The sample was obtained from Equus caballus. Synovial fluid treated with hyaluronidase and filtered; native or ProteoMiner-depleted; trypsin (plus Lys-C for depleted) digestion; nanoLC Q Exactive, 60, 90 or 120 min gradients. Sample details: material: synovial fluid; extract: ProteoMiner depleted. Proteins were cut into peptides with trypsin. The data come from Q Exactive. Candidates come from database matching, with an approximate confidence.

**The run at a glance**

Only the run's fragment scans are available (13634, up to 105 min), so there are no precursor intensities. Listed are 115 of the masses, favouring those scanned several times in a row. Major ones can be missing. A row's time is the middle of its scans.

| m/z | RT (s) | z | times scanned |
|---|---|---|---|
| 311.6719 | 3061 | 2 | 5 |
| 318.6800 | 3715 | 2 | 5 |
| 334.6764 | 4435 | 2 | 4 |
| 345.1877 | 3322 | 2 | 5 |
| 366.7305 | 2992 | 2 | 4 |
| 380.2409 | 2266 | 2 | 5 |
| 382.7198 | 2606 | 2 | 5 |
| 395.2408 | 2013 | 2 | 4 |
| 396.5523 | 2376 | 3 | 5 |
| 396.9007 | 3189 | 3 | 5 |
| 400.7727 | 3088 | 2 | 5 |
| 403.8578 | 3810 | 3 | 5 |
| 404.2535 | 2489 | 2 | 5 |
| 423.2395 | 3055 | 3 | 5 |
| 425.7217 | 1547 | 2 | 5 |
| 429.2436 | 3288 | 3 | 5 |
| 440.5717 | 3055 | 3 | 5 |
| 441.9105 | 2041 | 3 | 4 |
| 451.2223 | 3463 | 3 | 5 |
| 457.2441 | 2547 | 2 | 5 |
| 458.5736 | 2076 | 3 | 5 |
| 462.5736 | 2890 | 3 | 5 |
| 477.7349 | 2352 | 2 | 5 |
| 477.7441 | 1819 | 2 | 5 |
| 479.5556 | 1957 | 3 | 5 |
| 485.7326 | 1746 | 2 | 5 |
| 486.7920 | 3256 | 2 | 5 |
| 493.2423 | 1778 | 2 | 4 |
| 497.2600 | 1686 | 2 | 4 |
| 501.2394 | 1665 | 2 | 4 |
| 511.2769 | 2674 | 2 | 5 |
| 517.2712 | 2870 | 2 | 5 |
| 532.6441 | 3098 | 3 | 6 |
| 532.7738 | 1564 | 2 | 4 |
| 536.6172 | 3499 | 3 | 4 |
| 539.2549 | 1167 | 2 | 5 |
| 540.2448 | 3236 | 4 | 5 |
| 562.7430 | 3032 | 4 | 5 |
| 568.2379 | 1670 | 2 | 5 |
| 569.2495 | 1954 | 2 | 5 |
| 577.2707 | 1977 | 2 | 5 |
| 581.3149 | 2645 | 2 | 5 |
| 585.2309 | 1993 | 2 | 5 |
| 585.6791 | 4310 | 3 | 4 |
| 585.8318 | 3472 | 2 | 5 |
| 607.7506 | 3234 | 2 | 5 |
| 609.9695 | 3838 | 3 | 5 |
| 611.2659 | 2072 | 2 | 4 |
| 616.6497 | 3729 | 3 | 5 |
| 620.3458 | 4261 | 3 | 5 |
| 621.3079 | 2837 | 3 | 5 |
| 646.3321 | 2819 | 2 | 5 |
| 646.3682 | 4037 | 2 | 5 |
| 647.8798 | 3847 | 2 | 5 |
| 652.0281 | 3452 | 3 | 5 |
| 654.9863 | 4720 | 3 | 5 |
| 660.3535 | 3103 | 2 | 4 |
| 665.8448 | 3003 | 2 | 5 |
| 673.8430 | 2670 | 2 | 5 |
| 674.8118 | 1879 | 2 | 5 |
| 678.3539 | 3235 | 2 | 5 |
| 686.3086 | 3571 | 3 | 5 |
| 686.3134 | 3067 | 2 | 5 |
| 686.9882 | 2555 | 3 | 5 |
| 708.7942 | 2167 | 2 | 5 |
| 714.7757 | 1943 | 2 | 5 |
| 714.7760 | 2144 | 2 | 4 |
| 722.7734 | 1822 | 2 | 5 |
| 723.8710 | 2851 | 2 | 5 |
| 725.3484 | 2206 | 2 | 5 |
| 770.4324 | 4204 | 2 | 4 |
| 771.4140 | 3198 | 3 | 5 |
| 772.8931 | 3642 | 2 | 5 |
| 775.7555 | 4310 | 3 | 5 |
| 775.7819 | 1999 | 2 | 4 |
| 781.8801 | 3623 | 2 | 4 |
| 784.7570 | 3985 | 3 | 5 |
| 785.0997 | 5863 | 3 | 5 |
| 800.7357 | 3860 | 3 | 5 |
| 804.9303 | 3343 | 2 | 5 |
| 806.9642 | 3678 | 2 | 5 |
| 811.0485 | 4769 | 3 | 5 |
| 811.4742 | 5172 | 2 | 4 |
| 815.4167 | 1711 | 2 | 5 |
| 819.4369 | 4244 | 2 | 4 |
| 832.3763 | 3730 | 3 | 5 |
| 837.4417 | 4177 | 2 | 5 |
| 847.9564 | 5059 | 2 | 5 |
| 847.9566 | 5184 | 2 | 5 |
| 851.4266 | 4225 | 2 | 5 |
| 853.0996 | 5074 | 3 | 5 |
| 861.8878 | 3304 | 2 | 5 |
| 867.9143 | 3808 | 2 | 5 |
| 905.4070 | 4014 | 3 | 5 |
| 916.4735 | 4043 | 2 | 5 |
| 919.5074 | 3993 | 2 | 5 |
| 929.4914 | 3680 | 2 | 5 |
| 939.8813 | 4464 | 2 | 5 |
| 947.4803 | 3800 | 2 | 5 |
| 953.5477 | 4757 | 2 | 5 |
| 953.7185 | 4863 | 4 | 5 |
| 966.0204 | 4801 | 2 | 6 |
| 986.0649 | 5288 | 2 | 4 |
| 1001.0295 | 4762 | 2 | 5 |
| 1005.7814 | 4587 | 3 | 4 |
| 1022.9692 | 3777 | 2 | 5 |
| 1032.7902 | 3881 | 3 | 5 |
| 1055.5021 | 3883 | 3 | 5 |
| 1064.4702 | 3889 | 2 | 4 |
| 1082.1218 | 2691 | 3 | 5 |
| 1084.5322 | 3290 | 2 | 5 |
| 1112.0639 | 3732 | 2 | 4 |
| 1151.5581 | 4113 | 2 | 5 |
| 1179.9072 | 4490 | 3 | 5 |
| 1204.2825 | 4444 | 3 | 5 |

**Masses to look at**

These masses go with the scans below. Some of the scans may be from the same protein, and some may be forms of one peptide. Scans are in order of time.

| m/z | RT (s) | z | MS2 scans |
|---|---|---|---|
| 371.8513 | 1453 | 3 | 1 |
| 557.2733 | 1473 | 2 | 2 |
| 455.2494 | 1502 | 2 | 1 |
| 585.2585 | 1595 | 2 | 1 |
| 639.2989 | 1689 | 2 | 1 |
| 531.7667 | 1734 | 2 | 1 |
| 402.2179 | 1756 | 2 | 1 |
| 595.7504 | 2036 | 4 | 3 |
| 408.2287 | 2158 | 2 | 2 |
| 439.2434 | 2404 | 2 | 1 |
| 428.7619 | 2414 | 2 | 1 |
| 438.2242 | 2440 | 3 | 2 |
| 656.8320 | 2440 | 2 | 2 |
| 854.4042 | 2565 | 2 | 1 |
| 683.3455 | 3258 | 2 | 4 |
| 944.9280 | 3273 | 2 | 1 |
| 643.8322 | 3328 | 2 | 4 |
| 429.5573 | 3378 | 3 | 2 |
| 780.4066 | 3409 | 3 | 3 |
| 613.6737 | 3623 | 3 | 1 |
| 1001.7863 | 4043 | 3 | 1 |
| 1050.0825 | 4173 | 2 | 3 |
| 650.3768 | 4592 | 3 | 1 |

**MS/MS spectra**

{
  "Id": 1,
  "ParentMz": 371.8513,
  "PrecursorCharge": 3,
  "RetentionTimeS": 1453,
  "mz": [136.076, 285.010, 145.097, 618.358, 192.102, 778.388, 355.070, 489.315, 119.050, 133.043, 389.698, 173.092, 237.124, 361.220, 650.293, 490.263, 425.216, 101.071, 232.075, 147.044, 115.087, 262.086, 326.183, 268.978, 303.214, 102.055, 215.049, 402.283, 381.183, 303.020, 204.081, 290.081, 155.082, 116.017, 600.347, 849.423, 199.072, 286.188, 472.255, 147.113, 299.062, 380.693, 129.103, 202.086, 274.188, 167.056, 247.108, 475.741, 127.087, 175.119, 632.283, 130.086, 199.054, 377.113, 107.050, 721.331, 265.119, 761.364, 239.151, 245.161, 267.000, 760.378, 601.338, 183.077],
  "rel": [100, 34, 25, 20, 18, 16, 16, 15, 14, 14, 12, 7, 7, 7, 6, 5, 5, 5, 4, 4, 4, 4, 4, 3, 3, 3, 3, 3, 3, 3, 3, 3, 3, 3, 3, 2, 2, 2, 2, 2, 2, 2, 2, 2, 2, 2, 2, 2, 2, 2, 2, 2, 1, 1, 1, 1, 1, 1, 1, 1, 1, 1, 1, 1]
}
Peak annotations: 147.113 -> y1 +K, 303.214 -> y2 +R, 402.283 -> y3 +V, 489.315 -> y4 +S, 245.161 -> y4^2+, 618.358 -> y5 +E, 778.388 -> y6 +C(cam), 389.698 -> y6^2+, 849.423 -> y7 +A, 425.216 -> y7^2+, 475.741 -> y8^2+ +T, 265.119 -> b2 +YT, 129.103 -> y1-H2O, 130.086 -> y1-NH3, 286.188 -> y2-NH3, 600.347 -> y5-H2O, 760.378 -> y6-H2O, 761.364 -> y6-NH3, 380.693 -> y6-H2O^2+, 381.183 -> y6-NH3^2+, 247.108 -> b2-H2O, 237.124 -> a2, 145.097 -> int(TA-CO), 155.082 -> int(TA-H2O), 173.092 -> int(TA), 204.081 -> int(AC(cam)-CO), 232.075 -> int(AC(cam)), 262.086 -> int(C(cam)E-CO), 290.081 -> int(C(cam)E), 377.113 -> int(C(cam)ES), 472.255 -> int(ESVR), 102.055 -> E immonium, 133.043 -> C(cam) immonium, 136.076 -> Y immonium
Best candidate: YTAC(cam)ESVRK
Match probability: 90%
Lower-ranked matches: YTYYYGKR 5%
More than one sequence is compatible with the scan.

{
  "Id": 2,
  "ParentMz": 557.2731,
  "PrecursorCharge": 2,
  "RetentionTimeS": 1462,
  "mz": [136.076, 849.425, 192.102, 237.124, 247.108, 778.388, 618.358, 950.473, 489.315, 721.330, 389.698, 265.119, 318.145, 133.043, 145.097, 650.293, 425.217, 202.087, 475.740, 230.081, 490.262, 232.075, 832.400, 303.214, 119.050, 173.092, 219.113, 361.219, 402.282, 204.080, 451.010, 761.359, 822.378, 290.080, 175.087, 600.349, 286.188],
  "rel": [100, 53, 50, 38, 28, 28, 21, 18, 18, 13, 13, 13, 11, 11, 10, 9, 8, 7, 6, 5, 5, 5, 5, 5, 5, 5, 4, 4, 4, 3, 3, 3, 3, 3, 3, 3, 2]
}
Same neutral mass as scan 1, in a different charge state and at about the same time. Recurring here: scan 1's y3, y4, y5, y6, y6^2+, y7, y7^2+ and y8^2+.
Peak annotations: 303.214 -> y2 +RK, 402.282 -> y3 +V, 489.315 -> y4 +S, 618.358 -> y5 +E, 778.388 -> y6 +C(cam), 389.698 -> y6^2+, 849.425 -> y7 +A, 425.217 -> y7^2+, 950.473 -> y8 +T, 475.740 -> y8^2+, 265.119 -> b2 +YT, 286.188 -> y2-NH3, 600.349 -> y5-H2O, 761.359 -> y6-NH3, 832.400 -> y7-NH3, 247.108 -> b2-H2O, 318.145 -> b3-H2O, 237.124 -> a2, 145.097 -> int(TA-CO), 173.092 -> int(TA), 204.080 -> int(AC(cam)-CO), 232.075 -> int(AC(cam)), 290.080 -> int(C(cam)E), 133.043 -> C(cam) immonium, 136.076 -> Y immonium
Best candidate: YTAC(cam)ESVRK
Match probability: 90%

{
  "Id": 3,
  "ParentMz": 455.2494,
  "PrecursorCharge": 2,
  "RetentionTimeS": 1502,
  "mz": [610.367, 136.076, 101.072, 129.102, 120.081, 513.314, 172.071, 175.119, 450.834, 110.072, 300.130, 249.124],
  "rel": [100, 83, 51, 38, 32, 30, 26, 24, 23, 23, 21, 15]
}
Peak annotations: 175.119 -> y1 +R, 513.314 -> y4 +PIQ, 610.367 -> y5 +P, 172.071 -> b2 +NG, 300.130 -> b3 +Q, 101.072 -> Q immonium
Best candidate: NGQPPIQR
Match probability: 99%

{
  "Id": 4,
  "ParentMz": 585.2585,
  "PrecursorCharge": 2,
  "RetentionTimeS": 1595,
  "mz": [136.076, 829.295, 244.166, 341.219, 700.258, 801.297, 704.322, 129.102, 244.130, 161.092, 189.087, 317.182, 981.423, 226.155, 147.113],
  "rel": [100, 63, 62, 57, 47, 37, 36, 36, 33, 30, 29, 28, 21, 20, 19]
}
Peak annotations: 147.113 -> y1 +K, 244.166 -> y2 +P, 341.219 -> y3 +P, 704.322 -> y6 +PD(na)E, 981.423 -> y8 +YN, 189.087 -> b2 +TS, 700.258 -> b6, 829.295 -> b7 +E, 129.102 -> y1-H2O, 226.155 -> y2-H2O, 161.092 -> a2, 136.076 -> Y immonium
Best candidate: TSYNPDEPPK, carrying a sodium ion in place of a proton (+21.982 Da) at an undetermined site
Match probability: 90%

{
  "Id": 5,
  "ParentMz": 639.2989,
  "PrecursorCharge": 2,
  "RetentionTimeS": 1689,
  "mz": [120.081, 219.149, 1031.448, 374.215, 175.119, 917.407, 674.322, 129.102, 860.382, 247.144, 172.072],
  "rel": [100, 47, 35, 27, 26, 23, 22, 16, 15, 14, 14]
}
Peak annotations: 175.119 -> y1 +R, 374.215 -> y3 +AQ, 674.322 -> y6 +AND, 860.382 -> y8 +GE, 917.407 -> y9 +G, 1031.448 -> y10 +N, 247.144 -> b2 +VF, 219.149 -> a2, 172.072 -> int(NG), 120.081 -> F immonium
Best candidate: VFNGGEANDAQR
Match probability: 99%

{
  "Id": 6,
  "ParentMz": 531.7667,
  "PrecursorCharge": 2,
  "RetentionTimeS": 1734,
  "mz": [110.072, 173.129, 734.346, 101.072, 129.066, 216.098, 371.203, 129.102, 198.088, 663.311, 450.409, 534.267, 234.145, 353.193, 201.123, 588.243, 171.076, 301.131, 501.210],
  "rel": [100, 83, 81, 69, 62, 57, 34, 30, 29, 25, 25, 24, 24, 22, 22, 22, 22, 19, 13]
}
Peak annotations: 234.145 -> y2 +SK, 371.203 -> y3 +H, 534.267 -> y4 +Y, 663.311 -> y5 +E, 734.346 -> y6 +A, 129.066 -> b2 +GA, 216.098 -> b3 +S, 129.102 -> y1-H2O, 353.193 -> y3-H2O, 198.088 -> b3-H2O, 101.072 -> a2, 173.129 -> int(SL-CO), 201.123 -> int(SL), 301.131 -> int(YH), 501.210 -> int(AEYH), 110.072 -> H immonium
Best candidate: GASLAEYHSK
Match probability: 99%

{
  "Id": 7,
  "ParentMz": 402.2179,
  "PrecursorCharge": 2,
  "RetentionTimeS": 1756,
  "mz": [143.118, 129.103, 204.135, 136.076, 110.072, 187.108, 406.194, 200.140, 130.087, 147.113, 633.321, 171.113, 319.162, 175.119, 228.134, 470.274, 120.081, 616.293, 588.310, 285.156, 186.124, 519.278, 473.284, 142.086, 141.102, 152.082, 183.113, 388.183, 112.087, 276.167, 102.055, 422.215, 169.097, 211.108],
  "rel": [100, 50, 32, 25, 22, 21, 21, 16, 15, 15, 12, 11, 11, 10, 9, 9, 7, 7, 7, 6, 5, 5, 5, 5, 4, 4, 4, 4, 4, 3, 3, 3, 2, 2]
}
Peak annotations: 147.113 -> y1 +K, 204.135 -> y2 +G, 319.162 -> y3 +D, 406.194 -> y4 +S, 519.278 -> y5 +L, 633.321 -> y6 +N, 171.113 -> b2 +GI, 285.156 -> b3 +N, 129.103 -> y1-H2O, 130.087 -> y1-NH3, 186.124 -> y2-H2O, 187.108 -> y2-NH3, 388.183 -> y4-H2O, 616.293 -> y6-NH3, 143.118 -> a2, 200.140 -> int(IN-CO), 228.134 -> int(IN)
Best candidate: GINLSDGK
Match probability: 99%

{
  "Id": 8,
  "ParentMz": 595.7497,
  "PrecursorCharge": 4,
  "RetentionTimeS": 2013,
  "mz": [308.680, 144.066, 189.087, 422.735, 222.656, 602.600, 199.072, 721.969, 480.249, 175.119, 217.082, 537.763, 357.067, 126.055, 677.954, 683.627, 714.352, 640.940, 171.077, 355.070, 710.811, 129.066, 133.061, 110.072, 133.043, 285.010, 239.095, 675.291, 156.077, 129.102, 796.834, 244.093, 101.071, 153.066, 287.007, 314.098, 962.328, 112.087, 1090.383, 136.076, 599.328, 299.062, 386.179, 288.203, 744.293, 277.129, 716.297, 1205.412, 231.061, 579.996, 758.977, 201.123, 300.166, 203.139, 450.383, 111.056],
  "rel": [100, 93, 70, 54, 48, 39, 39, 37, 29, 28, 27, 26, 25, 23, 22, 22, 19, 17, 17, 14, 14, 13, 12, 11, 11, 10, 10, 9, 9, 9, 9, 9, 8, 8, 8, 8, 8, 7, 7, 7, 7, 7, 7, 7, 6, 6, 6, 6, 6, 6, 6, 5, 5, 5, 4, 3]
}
Peak annotations: 175.119 -> y1 +R, 288.203 -> y2 +I, 222.656 -> y3^2+ +R, 308.680 -> y5^2+ +GD, 422.735 -> y7^2+ +ID, 480.249 -> y8^2+ +D, 537.763 -> y9^2+ +D, 675.291 -> y11^2+ +C(cam)D, 710.811 -> y12^2+ +A, 796.834 -> y14^2+ +GD, 602.600 -> y16^3+ +GR, 640.940 -> y17^3+ +D, 683.627 -> y18^3+ +Q, 721.969 -> y19^3+ +D, 217.082 -> b2 +DT, 599.328 -> y5-NH3, 300.166 -> y5-NH3^2+, 714.352 -> y6-NH3, 199.072 -> b2-H2O, 314.098 -> b3-H2O, 189.087 -> a2, 231.061 -> int(DD), 244.093 -> int(DQ), 386.179 -> int(DGRG), 101.071 -> Q immonium, 112.087 -> R-NH3 immonium, 133.043 -> C(cam) immonium
Best candidate: DTDQDGRGDAC(cam)DDDIDGDRIR
Match probability: 99%

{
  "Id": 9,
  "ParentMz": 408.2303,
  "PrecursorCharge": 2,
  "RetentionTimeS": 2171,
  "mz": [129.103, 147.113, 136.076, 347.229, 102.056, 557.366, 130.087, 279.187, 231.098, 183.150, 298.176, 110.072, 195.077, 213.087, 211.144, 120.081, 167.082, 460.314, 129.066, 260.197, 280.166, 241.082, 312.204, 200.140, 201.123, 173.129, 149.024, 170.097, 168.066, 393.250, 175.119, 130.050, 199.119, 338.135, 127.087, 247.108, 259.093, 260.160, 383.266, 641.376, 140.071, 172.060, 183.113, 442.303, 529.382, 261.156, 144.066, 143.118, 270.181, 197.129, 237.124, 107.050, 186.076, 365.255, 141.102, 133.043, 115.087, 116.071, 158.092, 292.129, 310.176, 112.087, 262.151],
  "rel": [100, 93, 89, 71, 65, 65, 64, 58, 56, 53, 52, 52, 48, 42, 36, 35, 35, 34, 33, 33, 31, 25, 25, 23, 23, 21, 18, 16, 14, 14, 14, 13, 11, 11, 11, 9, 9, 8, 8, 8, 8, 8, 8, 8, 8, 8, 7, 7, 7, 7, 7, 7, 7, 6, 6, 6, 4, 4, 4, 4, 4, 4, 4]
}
Peak annotations: 147.113 -> y1 +K, 260.197 -> y2 +L, 347.229 -> y3 +S, 460.314 -> y4 +L, 557.366 -> y5 +P, 279.187 -> y5^2+, 259.093 -> b2 +EE, 129.103 -> y1-H2O, 130.087 -> y1-NH3, 442.303 -> y4-H2O, 270.181 -> y5-H2O^2+, 241.082 -> b2-H2O, 338.135 -> b3-H2O, 102.056 -> a1, 231.098 -> a2, 280.166 -> int(PLS-H2O), 298.176 -> int(PLS)
Best candidate: EEPLSLK
Match probability: 99%

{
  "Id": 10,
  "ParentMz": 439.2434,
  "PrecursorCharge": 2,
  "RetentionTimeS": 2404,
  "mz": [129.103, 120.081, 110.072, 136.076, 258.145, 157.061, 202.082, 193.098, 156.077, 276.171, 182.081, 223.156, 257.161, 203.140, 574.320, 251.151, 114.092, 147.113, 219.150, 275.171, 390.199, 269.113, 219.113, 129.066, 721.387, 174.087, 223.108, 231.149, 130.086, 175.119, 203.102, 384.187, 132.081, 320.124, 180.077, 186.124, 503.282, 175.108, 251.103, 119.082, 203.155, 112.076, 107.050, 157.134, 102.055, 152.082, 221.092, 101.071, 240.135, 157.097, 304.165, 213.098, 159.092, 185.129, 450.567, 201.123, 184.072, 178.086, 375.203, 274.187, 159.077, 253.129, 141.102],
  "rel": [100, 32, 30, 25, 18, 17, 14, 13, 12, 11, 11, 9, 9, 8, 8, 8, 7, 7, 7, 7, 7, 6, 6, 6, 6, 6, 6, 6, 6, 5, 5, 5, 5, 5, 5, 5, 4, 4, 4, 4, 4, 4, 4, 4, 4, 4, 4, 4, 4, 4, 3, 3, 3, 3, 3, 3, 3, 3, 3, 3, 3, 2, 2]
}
Peak annotations: 147.113 -> y1 +K, 275.171 -> y2 +Q, 390.199 -> y3 +D, 503.282 -> y4 +L, 574.320 -> y5 +A, 721.387 -> y6 +F, 157.097 -> b1 +(cam)-V, 304.165 -> b2 +F, 375.203 -> b3 +A, 130.086 -> y1-NH3, 257.161 -> y2-H2O, 258.145 -> y2-NH3, 129.103 -> a1, 276.171 -> a2, 157.134 -> int(AL-CO), 185.129 -> int(AL), 219.113 -> int(FA), 101.071 -> Q immonium, 120.081 -> F immonium
Best candidate: (cam)-VFALDQK
Match probability: 90%

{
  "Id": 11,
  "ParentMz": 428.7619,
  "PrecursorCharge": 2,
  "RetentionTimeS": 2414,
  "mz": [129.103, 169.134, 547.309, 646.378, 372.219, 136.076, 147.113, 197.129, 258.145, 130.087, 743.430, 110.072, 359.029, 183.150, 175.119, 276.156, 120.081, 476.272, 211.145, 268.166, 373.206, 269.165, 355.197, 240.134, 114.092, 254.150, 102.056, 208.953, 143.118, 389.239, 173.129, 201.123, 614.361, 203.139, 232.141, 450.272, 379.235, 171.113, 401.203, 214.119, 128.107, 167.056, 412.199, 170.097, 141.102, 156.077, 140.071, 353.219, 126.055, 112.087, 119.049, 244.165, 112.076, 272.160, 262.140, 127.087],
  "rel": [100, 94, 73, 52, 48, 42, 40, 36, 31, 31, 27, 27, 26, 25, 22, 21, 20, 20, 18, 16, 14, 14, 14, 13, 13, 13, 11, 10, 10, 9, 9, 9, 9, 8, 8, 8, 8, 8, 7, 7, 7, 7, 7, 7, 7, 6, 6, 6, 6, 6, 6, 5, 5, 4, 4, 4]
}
Peak annotations: 147.113 -> y1 +K, 276.156 -> y2 +E, 389.239 -> y3 +L, 476.272 -> y4 +S, 547.309 -> y5 +A, 646.378 -> y6 +V, 743.430 -> y7 +P, 372.219 -> y7^2+, 211.145 -> b2 +LP, 129.103 -> y1-H2O, 130.087 -> y1-NH3, 258.145 -> y2-H2O, 450.272 -> b5-H2O, 183.150 -> a2, 254.150 -> int(ASL-H2O), 268.166 -> int(PVA), 272.160 -> int(ASL), 355.197 -> int(PVAS), 401.203 -> int(ASLE), 102.056 -> E immonium
Best candidate: LPVASLEK
Match probability: 99%

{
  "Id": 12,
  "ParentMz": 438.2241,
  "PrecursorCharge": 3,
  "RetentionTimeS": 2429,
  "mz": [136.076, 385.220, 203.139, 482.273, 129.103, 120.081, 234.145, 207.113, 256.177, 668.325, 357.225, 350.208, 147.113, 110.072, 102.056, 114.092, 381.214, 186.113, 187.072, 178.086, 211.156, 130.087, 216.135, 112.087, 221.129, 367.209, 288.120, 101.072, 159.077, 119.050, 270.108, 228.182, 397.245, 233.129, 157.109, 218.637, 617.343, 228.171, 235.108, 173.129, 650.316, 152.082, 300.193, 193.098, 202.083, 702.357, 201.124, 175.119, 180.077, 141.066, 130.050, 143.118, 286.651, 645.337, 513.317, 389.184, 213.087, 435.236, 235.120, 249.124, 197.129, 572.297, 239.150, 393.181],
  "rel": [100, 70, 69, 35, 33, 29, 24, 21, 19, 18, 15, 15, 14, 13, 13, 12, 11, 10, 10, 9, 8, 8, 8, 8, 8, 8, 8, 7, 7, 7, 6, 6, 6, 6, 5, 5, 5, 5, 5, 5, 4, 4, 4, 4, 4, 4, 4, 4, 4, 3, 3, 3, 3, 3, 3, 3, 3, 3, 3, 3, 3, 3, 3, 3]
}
Peak annotations: 147.113 -> y1 +K, 234.145 -> y2 +S, 381.214 -> y3 +F, 668.325 -> y6 +GET, 256.177 -> b2 +RV, 385.220 -> b3 +E, 482.273 -> b4 +P, 645.337 -> b5 +Y, 702.357 -> b6 +G, 129.103 -> y1-H2O, 130.087 -> y1-NH3, 216.135 -> y2-H2O, 650.316 -> y6-H2O, 239.150 -> b2-NH3, 367.209 -> b3-H2O, 233.129 -> b4-NH3^2+, 228.182 -> a2, 357.225 -> a3, 617.343 -> a5, 159.077 -> int(GE-CO), 187.072 -> int(GE), 207.113 -> int(FS-CO), 221.129 -> int(TF-CO), 235.108 -> int(FS), 249.124 -> int(TF), 270.108 -> int(GET-H2O), 288.120 -> int(GET), 102.056 -> E immonium, 112.087 -> R-NH3 immonium, 120.081 -> F immonium, 136.076 -> Y immonium
Best candidate: RVEPYGETFSK
Match probability: 99%

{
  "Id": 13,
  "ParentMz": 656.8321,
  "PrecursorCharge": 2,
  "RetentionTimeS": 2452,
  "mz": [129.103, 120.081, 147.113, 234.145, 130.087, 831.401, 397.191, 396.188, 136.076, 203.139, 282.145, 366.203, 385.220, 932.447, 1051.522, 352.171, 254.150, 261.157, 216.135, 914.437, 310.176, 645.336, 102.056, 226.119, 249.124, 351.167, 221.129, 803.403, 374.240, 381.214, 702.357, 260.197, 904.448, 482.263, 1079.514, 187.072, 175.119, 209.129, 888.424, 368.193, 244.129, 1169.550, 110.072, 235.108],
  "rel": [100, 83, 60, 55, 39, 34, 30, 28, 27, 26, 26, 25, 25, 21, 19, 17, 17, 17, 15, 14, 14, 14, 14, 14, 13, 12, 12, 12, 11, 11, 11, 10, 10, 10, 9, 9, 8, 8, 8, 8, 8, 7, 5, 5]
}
Same neutral mass as scan 12, at another charge and at about the same time. The peaks in common include scan 12's b3, b5, b6, y1, y2 and y3.
Peak annotations: 147.113 -> y1 +K, 234.145 -> y2 +S, 381.214 -> y3 +F, 385.220 -> b3 +RVE, 645.336 -> b5 +PY, 702.357 -> b6 +G, 831.401 -> b7 +E, 932.447 -> b8 +T, 1079.514 -> b9 +F, 129.103 -> y1-H2O, 130.087 -> y1-NH3, 216.135 -> y2-H2O, 368.193 -> b3-NH3, 914.437 -> b8-H2O, 803.403 -> a7, 904.448 -> a8, 1051.522 -> a9, 187.072 -> int(GE), 221.129 -> int(TF-CO), 235.108 -> int(FS), 249.124 -> int(TF), 102.056 -> E immonium, 120.081 -> F immonium, 136.076 -> Y immonium
Best candidate: RVEPYGETFSK
Match probability: 99%

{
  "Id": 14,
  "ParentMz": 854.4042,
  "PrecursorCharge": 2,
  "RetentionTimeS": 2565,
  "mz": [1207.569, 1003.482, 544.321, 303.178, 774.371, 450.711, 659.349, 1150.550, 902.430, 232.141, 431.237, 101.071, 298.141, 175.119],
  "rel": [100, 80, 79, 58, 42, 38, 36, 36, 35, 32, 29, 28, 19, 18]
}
Peak annotations: 175.119 -> y1 +R, 232.141 -> y2 +G, 303.178 -> y3 +A, 431.237 -> y4 +Q, 544.321 -> y5 +L, 659.349 -> y6 +D, 774.371 -> y7 +D, 902.430 -> y8 +Q, 1003.482 -> y9 +T, 1150.550 -> y10 +F, 1207.569 -> y11 +G, 298.141 -> b3-H2O, 101.071 -> Q immonium
Best candidate: LSDGQGFTQDDLQAGR
Match probability: 99%

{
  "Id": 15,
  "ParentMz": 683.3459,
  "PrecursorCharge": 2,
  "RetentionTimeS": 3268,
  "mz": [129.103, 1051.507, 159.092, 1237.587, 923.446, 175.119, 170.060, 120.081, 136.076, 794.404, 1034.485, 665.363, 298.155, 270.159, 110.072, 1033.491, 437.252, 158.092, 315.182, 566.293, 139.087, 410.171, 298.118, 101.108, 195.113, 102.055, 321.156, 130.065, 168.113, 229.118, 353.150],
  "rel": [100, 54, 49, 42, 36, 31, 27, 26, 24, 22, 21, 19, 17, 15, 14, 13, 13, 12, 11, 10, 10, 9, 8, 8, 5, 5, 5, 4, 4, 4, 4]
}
Peak annotations: 175.119 -> y1 +R, 437.252 -> y3 +VY, 566.293 -> y4 +E, 665.363 -> y5 +V, 794.404 -> y6 +E, 923.446 -> y7 +E, 1051.507 -> y8 +Q, 1237.587 -> y9 +W, 315.182 -> b2 +KW, 158.092 -> y1-NH3, 321.156 -> y2-NH3, 1033.491 -> y8-H2O, 1034.485 -> y8-NH3, 298.155 -> b2-NH3, 101.108 -> a1, 229.118 -> int(EV), 102.055 -> E immonium, 136.076 -> Y immonium, 159.092 -> W immonium
Best candidate: KWQEEVEVYR
Match probability: 99%

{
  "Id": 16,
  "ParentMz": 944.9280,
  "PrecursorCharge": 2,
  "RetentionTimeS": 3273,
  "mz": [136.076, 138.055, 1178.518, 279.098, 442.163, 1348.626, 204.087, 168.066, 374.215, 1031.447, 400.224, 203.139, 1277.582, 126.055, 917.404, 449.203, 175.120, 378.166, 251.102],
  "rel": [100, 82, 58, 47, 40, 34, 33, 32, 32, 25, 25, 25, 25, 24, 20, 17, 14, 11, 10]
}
Compared with scan 5, this peptide measures about 611.26 Da heavier. The peaks in common include that scan's y1, y3, y9 and y10.
Peak annotations: 175.120 -> y1 +R, 374.215 -> y3 +AQ, 917.404 -> y9, 1031.447 -> y10 +N, 1178.518 -> y11 +F, 1277.582 -> y12 +V, 1348.626 -> y13 +A, 279.098 -> b2 +YD, 442.163 -> b3 +Y, 251.102 -> a2, 378.166 -> int(DYV), 449.203 -> int(DYVA), 136.076 -> Y immonium
Best candidate: YDYVAVFNGGEANDAQR
Match probability: 99%

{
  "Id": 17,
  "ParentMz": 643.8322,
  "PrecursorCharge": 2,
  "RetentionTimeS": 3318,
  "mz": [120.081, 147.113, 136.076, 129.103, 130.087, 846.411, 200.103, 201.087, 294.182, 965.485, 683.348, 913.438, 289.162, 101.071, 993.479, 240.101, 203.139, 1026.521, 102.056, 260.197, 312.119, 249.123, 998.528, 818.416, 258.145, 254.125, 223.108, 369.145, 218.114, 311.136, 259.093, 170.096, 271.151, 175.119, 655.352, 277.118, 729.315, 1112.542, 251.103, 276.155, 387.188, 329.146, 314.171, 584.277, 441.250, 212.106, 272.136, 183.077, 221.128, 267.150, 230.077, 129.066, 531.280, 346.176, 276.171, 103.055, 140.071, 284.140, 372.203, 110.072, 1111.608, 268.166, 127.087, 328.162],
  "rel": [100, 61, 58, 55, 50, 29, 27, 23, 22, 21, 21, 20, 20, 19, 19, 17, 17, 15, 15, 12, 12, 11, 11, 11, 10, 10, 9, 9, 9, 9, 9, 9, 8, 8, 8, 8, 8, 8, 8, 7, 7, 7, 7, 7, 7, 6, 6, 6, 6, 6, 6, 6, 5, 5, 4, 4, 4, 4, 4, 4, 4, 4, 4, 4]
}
Peak annotations: 147.113 -> y1 +K, 294.182 -> y2 +F, 441.250 -> y3 +F, 271.151 -> b2 +NR, 584.277 -> b5 +PES, 683.348 -> b6 +V, 846.411 -> b7 +Y, 993.479 -> b8 +F, 129.103 -> y1-H2O, 130.087 -> y1-NH3, 276.171 -> y2-H2O, 254.125 -> b2-NH3, 655.352 -> a6, 818.416 -> a7, 965.485 -> a8, 102.056 -> E immonium, 120.081 -> F immonium, 136.076 -> Y immonium
Best candidate: NRPESVYFFK
Match probability: 99%

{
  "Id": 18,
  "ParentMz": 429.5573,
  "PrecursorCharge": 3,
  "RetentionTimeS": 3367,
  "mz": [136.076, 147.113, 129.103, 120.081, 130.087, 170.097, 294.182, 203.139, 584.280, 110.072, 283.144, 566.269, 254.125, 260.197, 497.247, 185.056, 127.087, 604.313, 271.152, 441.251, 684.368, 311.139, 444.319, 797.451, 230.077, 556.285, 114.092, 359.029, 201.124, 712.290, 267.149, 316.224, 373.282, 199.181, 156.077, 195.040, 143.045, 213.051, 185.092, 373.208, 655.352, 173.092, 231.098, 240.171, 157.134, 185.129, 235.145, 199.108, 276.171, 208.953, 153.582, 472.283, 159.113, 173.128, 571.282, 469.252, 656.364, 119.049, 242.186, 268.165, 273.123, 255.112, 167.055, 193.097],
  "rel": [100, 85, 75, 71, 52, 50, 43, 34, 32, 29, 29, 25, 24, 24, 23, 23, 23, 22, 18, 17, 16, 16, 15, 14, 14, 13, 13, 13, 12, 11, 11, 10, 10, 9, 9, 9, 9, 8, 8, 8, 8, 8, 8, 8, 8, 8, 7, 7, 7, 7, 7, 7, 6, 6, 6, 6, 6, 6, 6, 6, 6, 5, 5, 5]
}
Same neutral mass as scan 17, at another charge. The peaks in common include that scan's b2, b5, y1, y2 and y3.
Peak annotations: 147.113 -> y1 +K, 294.182 -> y2 +F, 441.251 -> y3 +F, 604.313 -> y4 +Y, 271.152 -> b2 +NR, 497.247 -> b4 +PE, 584.280 -> b5 +S, 129.103 -> y1-H2O, 130.087 -> y1-NH3, 276.171 -> y2-H2O, 254.125 -> b2-NH3, 566.269 -> b5-H2O, 469.252 -> a4, 556.285 -> a5, 283.144 -> int(YF-CO), 311.139 -> int(YF), 120.081 -> F immonium, 136.076 -> Y immonium
Best candidate: NRPESVYFFK
Match probability: 99%

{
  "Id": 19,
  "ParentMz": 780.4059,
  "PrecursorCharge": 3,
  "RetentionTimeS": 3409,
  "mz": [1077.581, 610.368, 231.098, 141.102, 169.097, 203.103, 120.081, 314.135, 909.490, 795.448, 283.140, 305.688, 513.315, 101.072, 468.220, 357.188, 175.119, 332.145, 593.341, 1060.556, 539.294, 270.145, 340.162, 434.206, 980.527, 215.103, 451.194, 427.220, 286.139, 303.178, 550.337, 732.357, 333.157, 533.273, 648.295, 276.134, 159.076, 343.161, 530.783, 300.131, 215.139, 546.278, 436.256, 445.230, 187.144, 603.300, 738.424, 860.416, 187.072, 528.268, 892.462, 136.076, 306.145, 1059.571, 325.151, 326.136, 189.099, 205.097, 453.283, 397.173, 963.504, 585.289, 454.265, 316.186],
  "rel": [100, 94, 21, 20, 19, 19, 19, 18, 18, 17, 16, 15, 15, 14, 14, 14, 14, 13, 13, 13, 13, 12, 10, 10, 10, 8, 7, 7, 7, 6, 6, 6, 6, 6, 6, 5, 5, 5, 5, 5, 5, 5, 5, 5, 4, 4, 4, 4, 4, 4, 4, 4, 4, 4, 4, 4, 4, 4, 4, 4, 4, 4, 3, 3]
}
Compared with scan 3, the neutral mass is about 1429.71 Da heavier. Recurring here: scan 3's y1, y4 and y5.
Peak annotations: 175.119 -> y1 +R, 303.178 -> y2 +Q, 513.315 -> y4 +PI, 610.368 -> y5 +P, 305.688 -> y5^2+, 738.424 -> y6 +Q, 795.448 -> y7 +G, 909.490 -> y8 +N, 980.527 -> y9 +A, 1077.581 -> y10 +P, 539.294 -> y10^2+, 231.098 -> b2 +TE, 332.145 -> b3 +T, 445.230 -> b4 +I, 546.278 -> b5 +T, 603.300 -> b6 +G, 593.341 -> y5-NH3, 892.462 -> y8-NH3, 963.504 -> y9-NH3, 1060.556 -> y10-NH3, 530.783 -> y10-NH3^2+, 314.135 -> b3-H2O, 427.220 -> b4-H2O, 528.268 -> b5-H2O, 585.289 -> b6-H2O, 732.357 -> b7-H2O, 860.416 -> b8-H2O, 203.103 -> a2, 141.102 -> int(PA-CO), 159.076 -> int(TG), 169.097 -> int(PA), 187.072 -> int(DA), 187.144 -> int(TI-CO), 205.097 -> int(GF), 215.103 -> int(VD), 215.139 -> int(TI), 276.134 -> int(FQ), 283.140 -> int(PAN), 286.139 -> int(VDA), 300.131 -> int(NGQ), 306.145 -> int(TGF), 316.186 -> int(TIT), 333.157 -> int(GFQ), 340.162 -> int(PANG), 343.161 -> int(QVD), 434.206 -> int(TGFQ), 436.256 -> int(QPPI), 468.220 -> int(PANGQ), 101.072 -> Q immonium, 120.081 -> F immonium
Best candidate: TETITGFQVDAVPANGQPPIQR
Match probability: 99%

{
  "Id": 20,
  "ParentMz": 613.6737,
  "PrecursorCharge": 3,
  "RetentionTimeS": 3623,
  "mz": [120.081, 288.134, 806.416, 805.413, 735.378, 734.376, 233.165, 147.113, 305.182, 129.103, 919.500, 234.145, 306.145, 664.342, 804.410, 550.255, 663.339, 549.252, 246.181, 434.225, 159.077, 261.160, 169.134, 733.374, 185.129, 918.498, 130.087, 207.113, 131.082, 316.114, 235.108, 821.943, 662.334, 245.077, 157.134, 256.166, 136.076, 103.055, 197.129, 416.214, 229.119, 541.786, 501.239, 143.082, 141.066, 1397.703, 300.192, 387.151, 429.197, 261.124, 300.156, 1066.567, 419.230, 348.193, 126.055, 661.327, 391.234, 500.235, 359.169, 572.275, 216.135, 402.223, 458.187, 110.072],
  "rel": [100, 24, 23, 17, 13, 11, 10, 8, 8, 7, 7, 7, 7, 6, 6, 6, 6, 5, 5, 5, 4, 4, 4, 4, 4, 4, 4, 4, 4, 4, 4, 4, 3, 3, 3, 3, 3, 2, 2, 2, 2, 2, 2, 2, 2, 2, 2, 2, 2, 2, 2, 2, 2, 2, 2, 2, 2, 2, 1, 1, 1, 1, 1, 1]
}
Peak annotations: 147.113 -> y1 +K, 246.181 -> y2 +V, 821.943 -> y14^2+, 197.129 -> b2 +VP, 391.234 -> b4 +PP, 129.103 -> y1-H2O, 130.087 -> y1-NH3, 918.498 -> y8-H2O, 169.134 -> a2, 120.081 -> F immonium
Best candidate: VPPPRDLQFVEVTDVK
Match probability: 90%

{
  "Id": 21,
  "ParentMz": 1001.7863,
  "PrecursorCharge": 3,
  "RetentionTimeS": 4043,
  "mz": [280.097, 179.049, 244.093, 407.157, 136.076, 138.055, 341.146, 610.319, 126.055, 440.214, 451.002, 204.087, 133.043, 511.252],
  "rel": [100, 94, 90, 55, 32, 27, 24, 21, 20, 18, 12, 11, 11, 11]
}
Peak annotations: 179.049 -> y1 +C(cam), 280.097 -> y2 +T, 244.093 -> b2 +DQ, 407.157 -> b3 +Y, 341.146 -> int(PEN), 440.214 -> int(PENV), 511.252 -> int(PENVA), 610.319 -> int(PENVAV), 133.043 -> C(cam) immonium, 136.076 -> Y immonium
Best candidate: DQYVEPENVAVQC(cam)DSGYVVVGSQSITC(cam)
Match probability: 60%
Lower-ranked matches: something unlisted 40%

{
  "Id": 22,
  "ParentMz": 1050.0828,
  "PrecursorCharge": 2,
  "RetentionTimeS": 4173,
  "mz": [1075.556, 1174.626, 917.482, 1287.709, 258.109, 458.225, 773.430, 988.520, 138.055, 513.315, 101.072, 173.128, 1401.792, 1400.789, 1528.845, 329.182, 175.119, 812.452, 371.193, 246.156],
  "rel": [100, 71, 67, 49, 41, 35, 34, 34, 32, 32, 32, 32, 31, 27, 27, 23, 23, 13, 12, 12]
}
Peak annotations: 175.119 -> y1 +R, 246.156 -> y2 +A, 513.315 -> y5 +PAV, 773.430 -> y7 +PY, 917.482 -> y9 +GS, 988.520 -> y10 +A, 1075.556 -> y11 +S, 1174.626 -> y12 +V, 1287.709 -> y13 +L, 1400.789 -> y14 +L, 1528.845 -> y15 +Q, 329.182 -> b3 +TVQ, 458.225 -> b4 +E, 812.452 -> b7 +LQL, 173.128 -> a2, 258.109 -> int(QE), 371.193 -> int(QEL), 101.072 -> Q immonium, 1401.792 -> y14 iso1
Best candidate: TVQELQLLVSAGSPYPAVAR
Match probability: 99%

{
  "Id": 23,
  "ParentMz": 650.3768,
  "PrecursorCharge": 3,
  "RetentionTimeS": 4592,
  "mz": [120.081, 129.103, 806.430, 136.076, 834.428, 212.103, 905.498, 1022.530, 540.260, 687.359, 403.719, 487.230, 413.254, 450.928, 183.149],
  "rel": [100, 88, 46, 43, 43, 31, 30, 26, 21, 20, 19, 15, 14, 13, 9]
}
Peak annotations: 806.430 -> b6, 403.719 -> b6^2+, 905.498 -> b7 +V, 129.103 -> y1-H2O, 136.076 -> Y immonium
Best candidate: KNYRIMVSIVMGIPTVK
Match probability: 60%
Lower-ranked matches: something unlisted 40%

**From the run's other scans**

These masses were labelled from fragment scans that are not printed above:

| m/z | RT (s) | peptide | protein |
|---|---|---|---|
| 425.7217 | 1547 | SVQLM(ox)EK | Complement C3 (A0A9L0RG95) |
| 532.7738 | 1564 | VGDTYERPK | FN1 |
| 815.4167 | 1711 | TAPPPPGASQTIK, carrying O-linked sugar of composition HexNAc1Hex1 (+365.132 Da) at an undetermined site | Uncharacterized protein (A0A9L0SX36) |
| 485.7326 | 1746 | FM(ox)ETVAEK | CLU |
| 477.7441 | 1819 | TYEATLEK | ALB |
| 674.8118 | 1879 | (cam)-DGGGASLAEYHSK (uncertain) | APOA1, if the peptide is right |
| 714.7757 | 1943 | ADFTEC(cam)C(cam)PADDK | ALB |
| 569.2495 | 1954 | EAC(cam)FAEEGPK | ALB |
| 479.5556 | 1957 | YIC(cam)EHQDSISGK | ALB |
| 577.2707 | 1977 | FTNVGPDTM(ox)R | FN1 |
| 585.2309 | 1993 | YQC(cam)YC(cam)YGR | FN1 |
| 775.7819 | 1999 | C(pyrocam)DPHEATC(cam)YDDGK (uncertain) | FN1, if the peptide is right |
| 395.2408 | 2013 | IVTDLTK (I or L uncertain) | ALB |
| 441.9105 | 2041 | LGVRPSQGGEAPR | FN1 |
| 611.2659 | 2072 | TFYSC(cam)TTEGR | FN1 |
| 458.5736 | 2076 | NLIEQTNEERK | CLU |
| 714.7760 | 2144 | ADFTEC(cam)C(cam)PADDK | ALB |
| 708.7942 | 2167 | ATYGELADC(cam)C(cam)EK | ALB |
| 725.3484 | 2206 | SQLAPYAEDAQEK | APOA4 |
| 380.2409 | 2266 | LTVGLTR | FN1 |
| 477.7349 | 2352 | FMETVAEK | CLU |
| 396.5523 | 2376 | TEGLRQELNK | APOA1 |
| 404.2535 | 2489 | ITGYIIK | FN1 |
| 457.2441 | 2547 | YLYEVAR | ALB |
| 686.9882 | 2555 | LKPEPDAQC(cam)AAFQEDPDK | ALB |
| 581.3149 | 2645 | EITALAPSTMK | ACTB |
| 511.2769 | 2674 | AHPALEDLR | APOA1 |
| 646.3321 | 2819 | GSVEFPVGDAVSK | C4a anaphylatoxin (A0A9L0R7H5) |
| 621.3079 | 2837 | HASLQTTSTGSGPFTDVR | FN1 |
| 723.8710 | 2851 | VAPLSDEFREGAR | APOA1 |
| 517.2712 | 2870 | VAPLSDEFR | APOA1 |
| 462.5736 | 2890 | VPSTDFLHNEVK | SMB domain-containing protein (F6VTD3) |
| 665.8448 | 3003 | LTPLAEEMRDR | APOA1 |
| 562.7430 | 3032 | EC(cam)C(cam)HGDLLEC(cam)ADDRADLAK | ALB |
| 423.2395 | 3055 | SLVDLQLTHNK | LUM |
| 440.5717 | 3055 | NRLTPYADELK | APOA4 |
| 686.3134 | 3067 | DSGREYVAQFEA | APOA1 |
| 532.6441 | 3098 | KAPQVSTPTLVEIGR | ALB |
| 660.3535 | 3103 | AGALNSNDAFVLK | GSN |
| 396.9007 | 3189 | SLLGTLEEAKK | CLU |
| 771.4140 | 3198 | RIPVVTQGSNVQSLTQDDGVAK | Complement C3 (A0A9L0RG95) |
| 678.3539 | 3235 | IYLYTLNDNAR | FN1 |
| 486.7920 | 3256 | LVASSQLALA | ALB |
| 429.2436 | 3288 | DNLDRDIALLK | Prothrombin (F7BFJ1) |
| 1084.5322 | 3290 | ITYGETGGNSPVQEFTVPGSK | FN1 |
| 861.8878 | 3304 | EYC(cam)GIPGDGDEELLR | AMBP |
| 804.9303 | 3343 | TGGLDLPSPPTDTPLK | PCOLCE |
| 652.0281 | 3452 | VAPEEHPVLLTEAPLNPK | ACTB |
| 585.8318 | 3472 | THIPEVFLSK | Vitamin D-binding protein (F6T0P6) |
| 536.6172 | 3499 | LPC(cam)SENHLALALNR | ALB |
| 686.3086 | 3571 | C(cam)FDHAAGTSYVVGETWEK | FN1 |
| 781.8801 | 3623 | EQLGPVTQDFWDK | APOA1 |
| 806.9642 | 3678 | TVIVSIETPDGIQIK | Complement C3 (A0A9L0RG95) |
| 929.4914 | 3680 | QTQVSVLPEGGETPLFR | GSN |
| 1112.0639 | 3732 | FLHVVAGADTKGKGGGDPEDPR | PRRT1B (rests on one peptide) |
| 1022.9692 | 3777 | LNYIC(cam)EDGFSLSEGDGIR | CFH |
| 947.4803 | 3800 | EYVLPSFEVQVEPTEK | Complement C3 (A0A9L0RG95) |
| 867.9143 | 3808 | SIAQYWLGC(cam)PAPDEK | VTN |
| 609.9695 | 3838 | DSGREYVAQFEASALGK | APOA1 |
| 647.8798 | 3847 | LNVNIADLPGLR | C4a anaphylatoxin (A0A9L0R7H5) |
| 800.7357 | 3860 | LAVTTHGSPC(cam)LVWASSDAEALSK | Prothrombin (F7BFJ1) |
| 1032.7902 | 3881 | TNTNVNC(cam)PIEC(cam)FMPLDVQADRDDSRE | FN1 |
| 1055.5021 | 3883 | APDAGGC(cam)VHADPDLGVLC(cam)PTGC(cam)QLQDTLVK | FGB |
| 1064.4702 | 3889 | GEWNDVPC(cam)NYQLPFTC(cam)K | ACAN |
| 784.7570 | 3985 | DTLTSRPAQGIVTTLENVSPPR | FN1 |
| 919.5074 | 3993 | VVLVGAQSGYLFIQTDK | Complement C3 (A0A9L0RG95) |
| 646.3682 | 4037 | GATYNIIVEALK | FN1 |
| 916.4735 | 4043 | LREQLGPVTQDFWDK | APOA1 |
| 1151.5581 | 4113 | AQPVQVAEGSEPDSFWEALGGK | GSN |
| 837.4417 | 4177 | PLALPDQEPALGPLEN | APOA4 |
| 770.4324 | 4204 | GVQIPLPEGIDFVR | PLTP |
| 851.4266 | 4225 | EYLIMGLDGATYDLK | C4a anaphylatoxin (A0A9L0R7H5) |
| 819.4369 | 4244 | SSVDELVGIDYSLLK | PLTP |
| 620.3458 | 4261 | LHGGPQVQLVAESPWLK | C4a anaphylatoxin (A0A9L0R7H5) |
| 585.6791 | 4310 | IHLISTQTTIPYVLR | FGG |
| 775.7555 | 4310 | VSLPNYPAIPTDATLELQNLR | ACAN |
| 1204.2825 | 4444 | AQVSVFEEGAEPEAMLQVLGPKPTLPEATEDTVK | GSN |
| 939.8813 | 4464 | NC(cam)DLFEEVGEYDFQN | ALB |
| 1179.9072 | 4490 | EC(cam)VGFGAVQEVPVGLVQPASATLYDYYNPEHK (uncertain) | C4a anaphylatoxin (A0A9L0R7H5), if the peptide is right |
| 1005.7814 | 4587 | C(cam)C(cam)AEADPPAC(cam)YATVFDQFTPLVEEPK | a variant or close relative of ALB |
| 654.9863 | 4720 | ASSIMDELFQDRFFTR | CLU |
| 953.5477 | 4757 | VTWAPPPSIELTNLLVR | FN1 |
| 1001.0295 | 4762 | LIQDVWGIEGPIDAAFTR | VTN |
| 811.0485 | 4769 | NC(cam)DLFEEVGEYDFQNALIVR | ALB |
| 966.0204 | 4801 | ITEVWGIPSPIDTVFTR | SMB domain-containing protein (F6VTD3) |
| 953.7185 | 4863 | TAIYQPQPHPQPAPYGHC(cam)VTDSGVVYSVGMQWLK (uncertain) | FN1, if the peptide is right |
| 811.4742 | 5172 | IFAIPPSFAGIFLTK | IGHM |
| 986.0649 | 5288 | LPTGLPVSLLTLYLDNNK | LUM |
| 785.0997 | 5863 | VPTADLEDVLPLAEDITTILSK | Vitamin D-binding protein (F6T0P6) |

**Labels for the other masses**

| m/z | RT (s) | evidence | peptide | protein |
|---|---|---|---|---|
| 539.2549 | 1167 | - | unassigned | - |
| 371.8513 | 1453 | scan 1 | YTAC(cam)ESVRK | Prothrombin (F7BFJ1) |
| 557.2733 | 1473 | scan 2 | YTAC(cam)ESVRK | Prothrombin (F7BFJ1) |
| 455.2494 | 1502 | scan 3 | NGQPPIQR | FN1 |
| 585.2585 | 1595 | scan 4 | TSYNPDEPPK with a sodium ion in place of a proton (+21.982 Da) (unlocalised) | FGG |
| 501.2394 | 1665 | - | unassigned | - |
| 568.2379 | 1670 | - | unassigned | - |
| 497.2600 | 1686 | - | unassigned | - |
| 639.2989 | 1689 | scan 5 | VFNGGEANDAQR | PCOLCE2 |
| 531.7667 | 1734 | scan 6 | GASLAEYHSK | APOA1 |
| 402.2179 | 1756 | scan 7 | GINLSDGK | COL5A1 |
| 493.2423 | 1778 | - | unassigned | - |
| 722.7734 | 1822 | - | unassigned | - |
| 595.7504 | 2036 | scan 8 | DTDQDGRGDAC(cam)DDDIDGDRIR | COMP |
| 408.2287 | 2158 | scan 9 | EEPLSLK | FGB |
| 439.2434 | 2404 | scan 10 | (cam)-VFALDQK | C4a anaphylatoxin (A0A9L0R7H5) |
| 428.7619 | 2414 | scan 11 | LPVASLEK | C1S |
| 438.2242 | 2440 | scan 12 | RVEPYGETFSK | APOA4 |
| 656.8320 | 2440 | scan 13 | RVEPYGETFSK | APOA4 |
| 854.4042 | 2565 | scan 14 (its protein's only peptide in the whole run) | LSDGQGFTQDDLQAGR | CSPG4 (rests on one peptide) |
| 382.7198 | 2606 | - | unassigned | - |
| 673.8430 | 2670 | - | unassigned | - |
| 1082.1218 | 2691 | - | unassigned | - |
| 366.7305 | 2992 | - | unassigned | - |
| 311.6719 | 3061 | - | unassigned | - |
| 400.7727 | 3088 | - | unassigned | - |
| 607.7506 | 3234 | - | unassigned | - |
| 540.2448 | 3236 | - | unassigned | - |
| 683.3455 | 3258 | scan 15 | KWQEEVEVYR | APOA1 |
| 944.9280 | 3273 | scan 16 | YDYVAVFNGGEANDAQR | PCOLCE2 |
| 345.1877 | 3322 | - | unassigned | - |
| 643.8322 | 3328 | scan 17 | NRPESVYFFK | SMB domain-containing protein (F6VTD3) |
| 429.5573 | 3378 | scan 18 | NRPESVYFFK | SMB domain-containing protein (F6VTD3) |
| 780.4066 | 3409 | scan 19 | TETITGFQVDAVPANGQPPIQR | FN1 |
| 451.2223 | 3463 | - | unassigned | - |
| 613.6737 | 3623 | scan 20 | VPPPRDLQFVEVTDVK | FN1 |
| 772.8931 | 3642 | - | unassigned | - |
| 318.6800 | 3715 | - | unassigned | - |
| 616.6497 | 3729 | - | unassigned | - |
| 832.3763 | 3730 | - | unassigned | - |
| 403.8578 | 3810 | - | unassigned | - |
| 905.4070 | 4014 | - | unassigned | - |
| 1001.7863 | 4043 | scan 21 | DQYVEPENVAVQC(cam)DSGYVVVGSQSITC(cam) (uncertain) | Sushi domain-containing protein (F6YWC0), if the peptide is right |
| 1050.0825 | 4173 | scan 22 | TVQELQLLVSAGSPYPAVAR | C4a anaphylatoxin (A0A9L0R7H5) |
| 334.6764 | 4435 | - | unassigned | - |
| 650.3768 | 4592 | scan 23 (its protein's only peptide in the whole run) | KNYRIMVSIVMGIPTVK (uncertain) | MGAT4A, if the peptide is right (rests on one peptide) |
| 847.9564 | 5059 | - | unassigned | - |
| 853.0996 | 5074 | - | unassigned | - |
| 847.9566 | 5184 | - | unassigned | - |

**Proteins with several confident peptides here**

- Scans 3, 19 and 20: 3 peptides of Fibronectin (FN1, Q28377). These scans cover residues 907-922 and 1929-1950 of its 2477 residues.
- Scans 5 and 16: 2 peptides of Procollagen C-endopeptidase enhancer 2 (PCOLCE2, A0A5F5PKQ8). These scans cover residues 209-225 of its 386 residues.
- Scans 6 and 15: 2 peptides of Apolipoprotein A-I (APOA1, A0A9L0RR06). These scans cover residues 130-139 and 194-203 of its 251 residues.
- Scans 10 and 22: 2 peptides of C4a anaphylatoxin (LOC100059239, A0A9L0R7H5). These scans cover residues 160-166 and 439-458 of its 1744 residues.